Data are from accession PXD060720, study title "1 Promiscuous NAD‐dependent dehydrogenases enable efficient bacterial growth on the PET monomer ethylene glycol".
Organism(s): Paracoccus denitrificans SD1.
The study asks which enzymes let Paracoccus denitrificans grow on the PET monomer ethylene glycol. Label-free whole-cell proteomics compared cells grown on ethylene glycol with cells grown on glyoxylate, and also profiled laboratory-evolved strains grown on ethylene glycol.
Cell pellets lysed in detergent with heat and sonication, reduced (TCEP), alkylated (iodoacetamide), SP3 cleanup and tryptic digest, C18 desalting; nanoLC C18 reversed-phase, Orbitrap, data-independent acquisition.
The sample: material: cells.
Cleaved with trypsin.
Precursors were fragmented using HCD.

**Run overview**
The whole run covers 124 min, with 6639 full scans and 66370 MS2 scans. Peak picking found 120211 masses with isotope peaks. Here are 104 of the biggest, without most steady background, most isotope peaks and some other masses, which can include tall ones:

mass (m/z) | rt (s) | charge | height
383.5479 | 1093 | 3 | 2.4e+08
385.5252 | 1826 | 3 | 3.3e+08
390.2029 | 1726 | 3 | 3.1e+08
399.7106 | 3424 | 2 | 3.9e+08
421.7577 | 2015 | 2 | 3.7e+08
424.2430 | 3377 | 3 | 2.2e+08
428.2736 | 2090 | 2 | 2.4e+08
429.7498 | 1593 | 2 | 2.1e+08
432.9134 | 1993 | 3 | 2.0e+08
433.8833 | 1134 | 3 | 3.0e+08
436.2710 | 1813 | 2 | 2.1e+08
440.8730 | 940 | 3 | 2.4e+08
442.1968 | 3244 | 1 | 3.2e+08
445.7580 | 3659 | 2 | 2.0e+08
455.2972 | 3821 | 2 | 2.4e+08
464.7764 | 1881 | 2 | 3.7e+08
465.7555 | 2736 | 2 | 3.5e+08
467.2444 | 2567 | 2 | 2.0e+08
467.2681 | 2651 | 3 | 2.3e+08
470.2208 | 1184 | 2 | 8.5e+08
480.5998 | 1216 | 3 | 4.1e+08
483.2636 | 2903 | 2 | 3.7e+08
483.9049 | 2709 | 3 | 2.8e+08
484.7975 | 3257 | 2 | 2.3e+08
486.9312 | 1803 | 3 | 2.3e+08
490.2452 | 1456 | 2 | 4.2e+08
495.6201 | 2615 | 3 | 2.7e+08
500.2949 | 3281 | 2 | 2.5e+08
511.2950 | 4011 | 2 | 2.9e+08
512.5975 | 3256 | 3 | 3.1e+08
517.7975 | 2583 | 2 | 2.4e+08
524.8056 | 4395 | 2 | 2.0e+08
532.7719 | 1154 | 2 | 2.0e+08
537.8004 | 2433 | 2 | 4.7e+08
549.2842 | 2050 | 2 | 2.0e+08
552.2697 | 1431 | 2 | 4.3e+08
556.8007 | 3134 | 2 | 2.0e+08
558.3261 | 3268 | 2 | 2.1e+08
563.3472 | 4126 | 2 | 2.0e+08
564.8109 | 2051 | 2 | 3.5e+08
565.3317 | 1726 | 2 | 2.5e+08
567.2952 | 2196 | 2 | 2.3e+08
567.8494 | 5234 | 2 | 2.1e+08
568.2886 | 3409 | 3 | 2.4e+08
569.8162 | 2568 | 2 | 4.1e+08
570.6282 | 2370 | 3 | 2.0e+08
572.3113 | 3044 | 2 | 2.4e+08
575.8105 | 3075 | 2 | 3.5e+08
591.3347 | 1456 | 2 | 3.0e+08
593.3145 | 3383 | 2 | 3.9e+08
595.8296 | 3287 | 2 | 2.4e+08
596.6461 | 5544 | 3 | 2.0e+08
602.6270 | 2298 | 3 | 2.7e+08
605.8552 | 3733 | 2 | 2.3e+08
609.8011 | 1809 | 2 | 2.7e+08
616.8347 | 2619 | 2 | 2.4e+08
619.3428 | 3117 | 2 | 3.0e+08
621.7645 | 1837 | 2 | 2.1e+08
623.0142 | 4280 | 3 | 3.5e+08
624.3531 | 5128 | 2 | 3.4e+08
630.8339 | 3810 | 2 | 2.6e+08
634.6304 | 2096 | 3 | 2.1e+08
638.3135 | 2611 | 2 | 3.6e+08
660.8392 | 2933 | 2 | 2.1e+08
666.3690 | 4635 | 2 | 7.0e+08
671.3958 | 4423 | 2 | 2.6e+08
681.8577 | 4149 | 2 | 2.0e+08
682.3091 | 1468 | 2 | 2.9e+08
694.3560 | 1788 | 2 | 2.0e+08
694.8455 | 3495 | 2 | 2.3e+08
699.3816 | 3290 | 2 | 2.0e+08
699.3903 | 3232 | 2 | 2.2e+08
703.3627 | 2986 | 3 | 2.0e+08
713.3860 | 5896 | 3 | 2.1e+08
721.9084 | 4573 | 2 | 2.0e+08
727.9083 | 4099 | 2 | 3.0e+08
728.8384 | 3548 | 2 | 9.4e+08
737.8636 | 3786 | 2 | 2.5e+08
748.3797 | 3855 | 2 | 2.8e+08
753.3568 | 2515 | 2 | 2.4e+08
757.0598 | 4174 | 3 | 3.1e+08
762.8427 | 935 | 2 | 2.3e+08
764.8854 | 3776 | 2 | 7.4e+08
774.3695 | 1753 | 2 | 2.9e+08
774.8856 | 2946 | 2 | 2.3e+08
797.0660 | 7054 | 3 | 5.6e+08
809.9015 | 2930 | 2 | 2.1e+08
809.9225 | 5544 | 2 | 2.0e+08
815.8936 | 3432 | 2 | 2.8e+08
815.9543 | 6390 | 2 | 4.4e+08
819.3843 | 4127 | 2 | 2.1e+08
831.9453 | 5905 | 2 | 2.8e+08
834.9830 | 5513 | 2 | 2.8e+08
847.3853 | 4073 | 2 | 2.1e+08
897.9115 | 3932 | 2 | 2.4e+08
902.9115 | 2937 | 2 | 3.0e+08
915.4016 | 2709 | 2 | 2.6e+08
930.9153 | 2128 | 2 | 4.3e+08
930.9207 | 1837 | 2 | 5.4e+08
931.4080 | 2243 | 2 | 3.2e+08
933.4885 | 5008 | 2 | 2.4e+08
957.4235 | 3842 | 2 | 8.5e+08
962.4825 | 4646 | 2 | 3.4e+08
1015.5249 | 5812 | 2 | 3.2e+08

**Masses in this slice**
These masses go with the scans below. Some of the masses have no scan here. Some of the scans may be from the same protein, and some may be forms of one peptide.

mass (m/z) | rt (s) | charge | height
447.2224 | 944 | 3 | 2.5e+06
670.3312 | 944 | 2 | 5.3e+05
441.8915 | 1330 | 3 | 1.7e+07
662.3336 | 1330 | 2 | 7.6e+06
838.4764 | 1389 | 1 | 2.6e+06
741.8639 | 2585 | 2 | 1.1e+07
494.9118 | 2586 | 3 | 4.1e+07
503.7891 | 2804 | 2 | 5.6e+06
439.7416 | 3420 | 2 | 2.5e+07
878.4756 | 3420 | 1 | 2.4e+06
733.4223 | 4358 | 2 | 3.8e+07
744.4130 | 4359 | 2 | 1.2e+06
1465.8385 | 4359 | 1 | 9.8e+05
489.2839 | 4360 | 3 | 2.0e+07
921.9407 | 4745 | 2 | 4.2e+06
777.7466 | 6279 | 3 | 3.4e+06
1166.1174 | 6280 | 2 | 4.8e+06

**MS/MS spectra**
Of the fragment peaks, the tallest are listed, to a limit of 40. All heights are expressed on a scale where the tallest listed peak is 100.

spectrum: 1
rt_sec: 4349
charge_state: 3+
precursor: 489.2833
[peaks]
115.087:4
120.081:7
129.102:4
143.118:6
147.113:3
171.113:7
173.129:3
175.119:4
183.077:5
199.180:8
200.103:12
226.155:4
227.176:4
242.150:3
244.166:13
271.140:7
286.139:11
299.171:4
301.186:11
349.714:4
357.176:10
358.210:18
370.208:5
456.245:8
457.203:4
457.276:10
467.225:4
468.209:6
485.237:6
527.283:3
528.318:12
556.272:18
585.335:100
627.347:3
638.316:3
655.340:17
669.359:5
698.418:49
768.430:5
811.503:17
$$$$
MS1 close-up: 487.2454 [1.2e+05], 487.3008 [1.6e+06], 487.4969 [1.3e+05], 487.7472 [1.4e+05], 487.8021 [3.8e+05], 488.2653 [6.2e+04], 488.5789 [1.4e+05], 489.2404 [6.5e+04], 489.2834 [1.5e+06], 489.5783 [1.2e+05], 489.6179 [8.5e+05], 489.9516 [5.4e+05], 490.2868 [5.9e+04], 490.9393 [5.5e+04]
Likeliest peptide: AQAVDAVLLGAVGGPK
Match confidence: 99%
Labelled peaks: 129.102: y1-H2O; 143.118: AV-CO internal; 147.113: y1; 171.113: AV internal; 183.077: b2-NH3; 199.180: LL-CO internal; 200.103: b2; 226.155: y2-H2O; 227.176: LL internal; 242.150: LGA internal; 244.166: y2; 271.140: b3; 286.139: AVD internal; 299.171: QAV internal; 301.186: y3; 349.714: y8²⁺; 357.176: AVDA internal; 358.210: y4; 370.208: b4; 457.276: y5; 467.225: b5-H2O; 468.209: b5-NH3; 485.237: b5; 528.318: y6; 556.272: b6; 585.335: y7; 627.347: a7; 638.316: b7-NH3; 655.340: b7; 698.418: y8; 768.430: b8; 811.503: y9

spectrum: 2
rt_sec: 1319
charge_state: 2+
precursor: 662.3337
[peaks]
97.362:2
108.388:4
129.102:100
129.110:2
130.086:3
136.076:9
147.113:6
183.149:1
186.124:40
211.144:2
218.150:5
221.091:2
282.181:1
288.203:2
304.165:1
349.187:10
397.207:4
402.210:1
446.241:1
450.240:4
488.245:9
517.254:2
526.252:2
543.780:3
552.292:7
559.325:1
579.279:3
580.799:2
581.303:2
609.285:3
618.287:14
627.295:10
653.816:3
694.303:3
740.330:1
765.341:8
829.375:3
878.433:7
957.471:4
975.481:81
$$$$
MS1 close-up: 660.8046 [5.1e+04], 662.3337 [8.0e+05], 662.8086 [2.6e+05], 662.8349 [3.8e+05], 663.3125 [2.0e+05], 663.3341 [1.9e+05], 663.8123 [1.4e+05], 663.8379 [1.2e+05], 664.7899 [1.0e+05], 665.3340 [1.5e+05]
Likeliest peptide: YGKPLADETMAK
Match confidence: 99%
Labelled peaks: 129.102: y1-H2O; 130.086: y1-NH3; 136.076: immonium Y; 147.113: y1; 183.149: PL-CO internal; 186.124: GK internal; 211.144: PL internal; 218.150: y2; 221.091: b2; 282.181: PLA internal; 349.187: b3; 397.207: PLAD internal; 446.241: b4; 450.240: y4; 488.245: b9²⁺; 526.252: PLADE internal; 543.780: y10-NH3²⁺; 552.292: y10²⁺; 559.325: b5; 579.279: y5; 580.799: y11²⁺; 581.303: y11²⁺ 13C; 627.295: PLADET internal; 653.816: prec-NH3²⁺; 694.303: y6; 765.341: y7; 878.433: y8; 957.471: b9-H2O; 975.481: b9

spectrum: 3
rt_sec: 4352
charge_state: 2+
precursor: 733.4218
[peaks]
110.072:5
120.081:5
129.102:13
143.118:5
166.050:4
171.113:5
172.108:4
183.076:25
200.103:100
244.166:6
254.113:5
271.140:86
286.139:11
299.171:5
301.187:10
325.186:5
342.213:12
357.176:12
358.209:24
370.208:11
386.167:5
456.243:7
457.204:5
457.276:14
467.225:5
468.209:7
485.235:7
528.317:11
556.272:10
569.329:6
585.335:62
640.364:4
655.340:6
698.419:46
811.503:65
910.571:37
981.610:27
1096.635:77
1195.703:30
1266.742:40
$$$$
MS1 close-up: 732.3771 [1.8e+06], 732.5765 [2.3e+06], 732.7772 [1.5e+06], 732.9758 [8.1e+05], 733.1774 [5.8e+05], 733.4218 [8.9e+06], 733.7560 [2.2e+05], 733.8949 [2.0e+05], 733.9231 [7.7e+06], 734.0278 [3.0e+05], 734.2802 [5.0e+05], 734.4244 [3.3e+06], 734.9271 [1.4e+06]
The same neutral mass as scan 1, in a different charge state and at about the same time. Recurring here: that scan's y2, y3, y4, y5, y6, y7, y8 and y9.
Likeliest peptide: AQAVDAVLLGAVGGPK
Match confidence: 99%
Labelled peaks: 129.102: y1-H2O; 143.118: AV-CO internal; 171.113: AV internal; 172.108: a2; 183.076: b2-NH3; 200.103: b2; 244.166: y2; 254.113: b3-NH3; 271.140: b3; 286.139: AVD internal; 299.171: QAV internal; 301.187: y3; 342.213: a4; 357.176: AVDA internal; 358.209: y4; 370.208: b4; 457.276: y5; 467.225: b5-H2O; 468.209: b5-NH3; 485.235: b5; 528.317: y6; 556.272: b6; 585.335: y7; 655.340: b7; 698.419: y8; 811.503: y9; 910.571: y10; 981.610: y11; 1096.635: y12; 1195.703: y13; 1266.742: y14

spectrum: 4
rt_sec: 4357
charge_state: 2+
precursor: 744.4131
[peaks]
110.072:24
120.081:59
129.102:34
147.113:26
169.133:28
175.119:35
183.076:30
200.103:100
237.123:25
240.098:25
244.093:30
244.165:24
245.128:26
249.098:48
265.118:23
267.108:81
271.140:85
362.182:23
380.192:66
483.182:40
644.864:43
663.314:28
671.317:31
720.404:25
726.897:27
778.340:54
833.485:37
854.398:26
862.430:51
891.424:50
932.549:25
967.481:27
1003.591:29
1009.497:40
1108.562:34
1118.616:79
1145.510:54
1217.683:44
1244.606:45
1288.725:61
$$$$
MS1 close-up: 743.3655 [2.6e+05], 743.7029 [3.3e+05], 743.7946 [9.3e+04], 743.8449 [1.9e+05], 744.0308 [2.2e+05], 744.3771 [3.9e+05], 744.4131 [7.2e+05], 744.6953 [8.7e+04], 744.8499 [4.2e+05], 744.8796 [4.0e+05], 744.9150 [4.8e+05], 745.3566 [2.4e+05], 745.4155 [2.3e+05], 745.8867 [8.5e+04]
Likeliest peptide: no peptide assigned

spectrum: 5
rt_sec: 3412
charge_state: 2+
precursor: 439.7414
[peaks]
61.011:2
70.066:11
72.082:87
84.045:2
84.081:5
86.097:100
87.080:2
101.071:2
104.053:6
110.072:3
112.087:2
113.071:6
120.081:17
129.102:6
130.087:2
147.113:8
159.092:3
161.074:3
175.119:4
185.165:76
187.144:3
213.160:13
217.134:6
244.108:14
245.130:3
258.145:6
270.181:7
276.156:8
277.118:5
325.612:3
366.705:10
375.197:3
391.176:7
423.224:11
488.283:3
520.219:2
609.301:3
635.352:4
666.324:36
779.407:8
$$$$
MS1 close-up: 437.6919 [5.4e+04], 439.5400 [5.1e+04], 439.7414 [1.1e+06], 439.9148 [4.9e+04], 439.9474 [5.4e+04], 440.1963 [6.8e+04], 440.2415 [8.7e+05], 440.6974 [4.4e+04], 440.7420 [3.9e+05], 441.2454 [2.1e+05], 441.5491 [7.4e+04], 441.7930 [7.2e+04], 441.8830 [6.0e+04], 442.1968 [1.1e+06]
Likeliest peptide: VIGWFEK
Match confidence: 99%
Labelled peaks: 72.082: immonium V; 84.045: immonium E-H2O; 84.081: immonium K-NH3; 86.097: immonium L/I; 120.081: immonium F; 129.102: y1-H2O; 130.087: y1-NH3; 147.113: y1; 159.092: immonium W; 185.165: a2; 213.160: b2; 244.108: GW internal; 258.145: y2-H2O; 270.181: b3; 276.156: y2; 277.118: FE internal; 391.176: GWF internal; 423.224: y3; 520.219: GWFE internal; 609.301: y4; 666.324: y5; 779.407: y6

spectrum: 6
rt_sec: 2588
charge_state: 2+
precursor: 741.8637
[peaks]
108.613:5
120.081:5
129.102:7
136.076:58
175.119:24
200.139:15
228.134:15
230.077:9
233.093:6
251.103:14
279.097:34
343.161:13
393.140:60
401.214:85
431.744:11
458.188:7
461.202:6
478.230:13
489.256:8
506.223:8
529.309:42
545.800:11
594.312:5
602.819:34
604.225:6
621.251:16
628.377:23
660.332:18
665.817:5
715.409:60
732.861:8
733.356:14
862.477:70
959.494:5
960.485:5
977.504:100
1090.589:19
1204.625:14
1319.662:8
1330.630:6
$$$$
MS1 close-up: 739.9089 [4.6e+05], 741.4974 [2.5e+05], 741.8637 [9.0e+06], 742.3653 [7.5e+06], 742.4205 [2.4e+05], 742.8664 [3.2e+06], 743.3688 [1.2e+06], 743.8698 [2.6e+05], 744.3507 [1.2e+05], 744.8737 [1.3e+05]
Likeliest peptide: YDNLDFSVKPER
Match confidence: 99%
Labelled peaks: 120.081: immonium F; 136.076: immonium Y; 175.119: y1; 200.139: NL-CO internal; 228.134: NL internal; 230.077: DN internal; 251.103: a2; 279.097: b2; 343.161: DNL internal; 393.140: b3; 401.214: y3; 431.744: y7²⁺; 458.188: DNLD internal; 478.230: a4; 489.256: y8²⁺; 506.223: b4; 529.309: y4; 545.800: y9²⁺; 594.312: y10-NH3²⁺; 602.819: y10²⁺; 604.225: b5-NH3; 621.251: b5; 628.377: y5; 660.332: y11²⁺; 715.409: y6; 732.861: prec-H2O²⁺; 733.356: prec-NH3²⁺; 862.477: y7; 959.494: y8-H2O; 960.485: y8-NH3; 977.504: y8; 1090.589: y9; 1204.625: y10; 1319.662: y11

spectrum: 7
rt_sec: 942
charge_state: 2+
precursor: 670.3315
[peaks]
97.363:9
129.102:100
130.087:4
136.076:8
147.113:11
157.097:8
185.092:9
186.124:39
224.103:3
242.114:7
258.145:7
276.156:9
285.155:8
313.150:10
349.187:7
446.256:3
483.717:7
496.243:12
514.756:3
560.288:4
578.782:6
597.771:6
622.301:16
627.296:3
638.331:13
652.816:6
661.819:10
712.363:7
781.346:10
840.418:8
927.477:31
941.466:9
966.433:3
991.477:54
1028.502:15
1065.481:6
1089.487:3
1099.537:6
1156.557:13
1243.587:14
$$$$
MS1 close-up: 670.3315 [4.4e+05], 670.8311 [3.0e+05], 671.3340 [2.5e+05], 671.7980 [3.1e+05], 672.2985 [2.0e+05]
Against scan 2, this peptide measures about 16.00 Da heavier. Shared peaks include scan 2's b3 and y1. Moved by the same mass, divided by the ion's charge: that scan's y7 to 781.346, y10²⁺ to 560.288.
Likeliest peptide: YGKPLADETM[+15.9949]AK
Match confidence: 90%
Labelled peaks: 129.102: y1-H2O; 130.087: y1-NH3; 136.076: immonium Y; 147.113: y1; 349.187: b3; 496.243: y9²⁺; 560.288: y10²⁺; 627.296: PLADET internal; 638.331: prec-CH4SO²⁺; 661.819: prec-NH3²⁺; 781.346: y7; 927.477: y9-CH4SO; 991.477: y9

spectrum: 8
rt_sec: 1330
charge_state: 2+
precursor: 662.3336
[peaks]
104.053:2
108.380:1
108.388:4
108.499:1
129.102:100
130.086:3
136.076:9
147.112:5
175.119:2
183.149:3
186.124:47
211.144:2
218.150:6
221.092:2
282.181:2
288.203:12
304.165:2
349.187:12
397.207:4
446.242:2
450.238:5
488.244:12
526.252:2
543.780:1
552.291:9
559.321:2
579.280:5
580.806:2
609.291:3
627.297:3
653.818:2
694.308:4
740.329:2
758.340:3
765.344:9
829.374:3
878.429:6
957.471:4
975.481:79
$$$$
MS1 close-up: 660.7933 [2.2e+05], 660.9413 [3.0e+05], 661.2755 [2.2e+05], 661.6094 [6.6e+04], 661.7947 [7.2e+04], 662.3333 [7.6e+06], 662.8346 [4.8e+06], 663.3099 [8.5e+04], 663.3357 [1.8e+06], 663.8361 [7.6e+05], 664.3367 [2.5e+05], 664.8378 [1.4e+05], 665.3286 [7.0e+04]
Same precursor as scan 2 and at about the same time. Recurring here: that scan's y2, y4, y5, y6, y7, y8, y10²⁺ and y11²⁺.
Likeliest peptide: YGKPLADETMAK
Match confidence: 99%
Labelled peaks: 104.053: immonium M; 129.102: y1-H2O; 130.086: y1-NH3; 136.076: immonium Y; 147.112: y1; 183.149: PL-CO internal; 186.124: GK internal; 211.144: PL internal; 218.150: y2; 221.092: b2; 282.181: PLA internal; 349.187: b3; 397.207: PLAD internal; 446.242: b4; 450.238: y4; 488.244: b9²⁺; 526.252: PLADE internal; 543.780: y10-NH3²⁺; 552.291: y10²⁺; 559.321: b5; 579.280: y5; 580.806: y11²⁺; 627.297: PLADET internal; 653.818: prec-NH3²⁺; 694.308: y6; 765.344: y7; 878.429: y8; 957.471: b9-H2O; 975.481: b9

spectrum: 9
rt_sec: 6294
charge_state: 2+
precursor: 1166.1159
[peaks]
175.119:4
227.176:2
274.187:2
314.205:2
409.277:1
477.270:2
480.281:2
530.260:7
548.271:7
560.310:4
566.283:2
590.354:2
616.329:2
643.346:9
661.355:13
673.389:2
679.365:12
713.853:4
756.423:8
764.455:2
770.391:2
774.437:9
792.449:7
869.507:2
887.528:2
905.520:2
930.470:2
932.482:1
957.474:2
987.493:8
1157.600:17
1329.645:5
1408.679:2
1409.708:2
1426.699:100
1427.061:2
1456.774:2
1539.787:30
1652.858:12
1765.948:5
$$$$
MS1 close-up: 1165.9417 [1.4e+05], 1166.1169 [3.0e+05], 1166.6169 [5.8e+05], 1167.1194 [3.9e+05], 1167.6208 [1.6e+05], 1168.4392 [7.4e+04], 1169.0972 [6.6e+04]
Likeliest peptide: TTYSLLILPGDGIGPEVMAEVR
Match confidence: 90%
Labelled peaks: 175.119: y1; 227.176: LL internal; 274.187: y2; 314.205: SLL internal; 477.270: YSLL internal; 548.271: b5-H2O; 566.283: b5; 661.355: b6-H2O; 679.365: b6; 713.853: y14²⁺; 764.455: a7; 770.391: y15²⁺; 774.437: b7-H2O; 792.449: b7; 887.528: b8-H2O; 930.470: y8; 987.493: y9; 1157.600: y11; 1329.645: y13; 1408.679: y14-H2O; 1426.699: y14; 1539.787: y15; 1652.858: y16; 1765.948: y17

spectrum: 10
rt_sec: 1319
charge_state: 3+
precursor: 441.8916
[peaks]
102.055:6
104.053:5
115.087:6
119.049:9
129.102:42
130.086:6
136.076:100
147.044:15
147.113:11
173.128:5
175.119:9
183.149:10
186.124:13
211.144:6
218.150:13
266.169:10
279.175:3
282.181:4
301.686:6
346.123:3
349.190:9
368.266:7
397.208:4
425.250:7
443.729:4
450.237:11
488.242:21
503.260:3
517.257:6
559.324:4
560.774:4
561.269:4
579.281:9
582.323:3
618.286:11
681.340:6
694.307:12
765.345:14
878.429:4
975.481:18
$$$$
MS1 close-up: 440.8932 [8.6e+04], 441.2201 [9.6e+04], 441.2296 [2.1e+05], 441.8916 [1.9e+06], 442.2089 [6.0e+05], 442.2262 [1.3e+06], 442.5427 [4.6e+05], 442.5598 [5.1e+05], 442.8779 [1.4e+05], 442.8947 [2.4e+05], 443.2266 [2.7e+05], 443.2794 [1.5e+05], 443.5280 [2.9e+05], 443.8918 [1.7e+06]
Same neutral mass as scan 2, at another charge and at about the same time. Shared peaks include scan 2's b9²⁺, y1, y2, y4, y5, y6, y7 and y8.
Likeliest peptide: YGKPLADETMAK
Match confidence: 99%
Labelled peaks: 102.055: immonium E; 104.053: immonium M; 129.102: y1-H2O; 130.086: y1-NH3; 136.076: immonium Y; 147.113: y1; 183.149: PL-CO internal; 186.124: GK internal; 211.144: PL internal; 218.150: y2; 282.181: PLA internal; 346.123: DET internal; 349.190: b3; 397.208: PLAD internal; 450.237: y4; 488.242: b9²⁺; 559.324: b5; 561.269: y5-H2O; 579.281: y5; 694.307: y6; 765.345: y7; 878.429: y8; 975.481: b9

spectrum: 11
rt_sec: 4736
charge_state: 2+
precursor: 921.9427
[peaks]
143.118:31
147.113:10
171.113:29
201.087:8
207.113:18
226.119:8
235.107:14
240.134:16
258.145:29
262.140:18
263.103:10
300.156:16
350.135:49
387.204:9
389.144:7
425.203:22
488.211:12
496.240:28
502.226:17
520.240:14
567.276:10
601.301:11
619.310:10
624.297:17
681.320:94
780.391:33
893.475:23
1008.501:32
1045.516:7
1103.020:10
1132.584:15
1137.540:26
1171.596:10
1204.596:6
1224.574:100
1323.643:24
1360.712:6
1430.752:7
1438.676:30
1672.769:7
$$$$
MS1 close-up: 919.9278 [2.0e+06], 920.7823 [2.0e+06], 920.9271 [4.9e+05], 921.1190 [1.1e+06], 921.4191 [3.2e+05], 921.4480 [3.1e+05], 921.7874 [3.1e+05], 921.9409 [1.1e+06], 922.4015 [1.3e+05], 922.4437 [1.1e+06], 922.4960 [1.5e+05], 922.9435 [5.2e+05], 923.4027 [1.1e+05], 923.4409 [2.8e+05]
Likeliest peptide: GLSFDVSEDLVGGAAYDK
Match confidence: 99%
Labelled peaks: 143.118: a2; 147.113: y1; 171.113: b2; 207.113: SF-CO internal; 235.107: SF internal; 240.134: b3-H2O; 258.145: b3; 262.140: y2; 263.103: FD internal; 350.135: SFD internal; 387.204: b4-H2O; 425.203: y3; 496.240: y4; 502.226: b5-H2O; 520.240: b5; 567.276: y5; 601.301: b6-H2O; 619.310: b6; 624.297: y6; 681.320: y7; 780.391: y8; 893.475: y9; 1008.501: y10; 1137.540: y11; 1224.574: y12; 1323.643: y13; 1438.676: y14; 1672.769: y16

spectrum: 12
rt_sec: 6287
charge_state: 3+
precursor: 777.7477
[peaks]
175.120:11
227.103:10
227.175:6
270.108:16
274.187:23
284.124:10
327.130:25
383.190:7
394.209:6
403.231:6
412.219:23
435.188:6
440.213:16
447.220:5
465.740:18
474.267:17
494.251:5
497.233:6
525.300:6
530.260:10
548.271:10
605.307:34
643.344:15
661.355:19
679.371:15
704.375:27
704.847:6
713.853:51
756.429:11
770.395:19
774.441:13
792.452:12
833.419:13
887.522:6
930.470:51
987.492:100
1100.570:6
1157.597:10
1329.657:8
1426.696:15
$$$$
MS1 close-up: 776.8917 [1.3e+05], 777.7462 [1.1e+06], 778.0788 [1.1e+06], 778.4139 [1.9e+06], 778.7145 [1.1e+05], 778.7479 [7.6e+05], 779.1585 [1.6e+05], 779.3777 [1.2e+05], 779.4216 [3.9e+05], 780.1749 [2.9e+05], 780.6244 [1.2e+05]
The same neutral mass as scan 9, at another charge and at about the same time. Shared peaks include that scan's y2, y8, y9, y11, y13, y14, y14²⁺ and y15²⁺.
Likeliest peptide: TTYSLLILPGDGIGPEVMAEVR
Match confidence: 99%
Labelled peaks: 175.120: y1; 227.103: PE internal; 227.175: LL internal; 270.108: PGD internal; 274.187: y2; 284.124: GPE internal; 327.130: PGDG internal; 383.190: LPGD internal; 403.231: y3; 435.188: b4-H2O; 440.213: PGDGI internal; 465.740: y8²⁺; 474.267: y4; 494.251: y9²⁺; 497.233: PGDGIG internal; 548.271: b5-H2O; 605.307: y5; 661.355: b6-H2O; 679.371: b6; 704.375: y6; 704.847: y14-H2O²⁺; 713.853: y14²⁺; 770.395: y15²⁺; 774.441: b7-H2O; 792.452: b7; 833.419: y7; 887.522: b8-H2O; 930.470: y8; 987.492: y9; 1100.570: y10; 1157.597: y11; 1329.657: y13; 1426.696: y14

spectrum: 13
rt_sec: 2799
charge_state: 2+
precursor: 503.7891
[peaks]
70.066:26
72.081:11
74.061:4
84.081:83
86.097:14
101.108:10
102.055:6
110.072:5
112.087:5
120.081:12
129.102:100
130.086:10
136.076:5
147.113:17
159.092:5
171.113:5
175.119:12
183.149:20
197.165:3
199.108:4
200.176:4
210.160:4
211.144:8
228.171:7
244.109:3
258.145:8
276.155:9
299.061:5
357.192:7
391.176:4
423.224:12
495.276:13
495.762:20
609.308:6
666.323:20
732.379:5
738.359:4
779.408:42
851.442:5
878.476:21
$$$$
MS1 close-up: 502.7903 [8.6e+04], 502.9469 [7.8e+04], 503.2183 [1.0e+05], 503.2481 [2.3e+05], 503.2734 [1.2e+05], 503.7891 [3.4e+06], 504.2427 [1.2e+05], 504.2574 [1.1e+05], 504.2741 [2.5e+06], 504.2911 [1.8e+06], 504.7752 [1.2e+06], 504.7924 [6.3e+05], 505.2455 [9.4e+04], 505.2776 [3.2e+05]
Compared with scan 5, this peptide measures about 128.10 Da heavier. The peaks in common include scan 5's y1, y2, y3, y4, y5 and y6.
Likeliest peptide: KVIGWFEK
Match confidence: 99%
Labelled peaks: 72.081: immonium V; 84.081: immonium K-NH3; 86.097: immonium L/I; 101.108: a1; 102.055: immonium E; 120.081: immonium F; 129.102: y1-H2O; 130.086: y1-NH3; 147.113: y1; 159.092: immonium W; 171.113: IG internal; 200.176: a2; 210.160: b2-H2O; 211.144: b2-NH3; 228.171: b2; 244.109: GW internal; 258.145: y2-H2O; 276.155: y2; 357.192: IGW internal; 391.176: GWF internal; 423.224: y3; 495.276: prec-NH3²⁺; 609.308: y4; 666.323: y5; 779.408: y6; 878.476: y7

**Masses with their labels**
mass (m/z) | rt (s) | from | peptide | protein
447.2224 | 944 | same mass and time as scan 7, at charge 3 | YGKPLADETM[+15.9949]AK | leuB
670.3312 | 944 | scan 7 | YGKPLADETM[+15.9949]AK | leuB
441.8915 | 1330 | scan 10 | YGKPLADETMAK | leuB
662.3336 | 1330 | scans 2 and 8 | YGKPLADETMAK | leuB
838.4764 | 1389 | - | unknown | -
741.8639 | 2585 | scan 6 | YDNLDFSVKPER | leuB
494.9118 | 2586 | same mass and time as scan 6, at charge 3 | YDNLDFSVKPER | leuB
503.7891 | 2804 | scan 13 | KVIGWFEK | leuB
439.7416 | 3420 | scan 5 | VIGWFEK | leuB
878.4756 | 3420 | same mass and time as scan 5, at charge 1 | VIGWFEK | leuB
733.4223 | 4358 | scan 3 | AQAVDAVLLGAVGGPK | leuB
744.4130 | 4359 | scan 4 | unknown | -
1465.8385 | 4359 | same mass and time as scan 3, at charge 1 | AQAVDAVLLGAVGGPK | leuB
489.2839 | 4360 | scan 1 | AQAVDAVLLGAVGGPK | leuB
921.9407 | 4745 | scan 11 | GLSFDVSEDLVGGAAYDK | leuB
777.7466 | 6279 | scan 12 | TTYSLLILPGDGIGPEVMAEVR | leuB
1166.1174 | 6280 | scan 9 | TTYSLLILPGDGIGPEVMAEVR | leuB

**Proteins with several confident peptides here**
- Scans 1, 2, 3, 5, 6, 7, 8, 9, 10, 11, 12 and 13: 7 peptides of 3-isopropylmalate dehydrogenase (leuB, A1AZ60). These scans cover residues 2-31 and 34-91 of its 373 residues.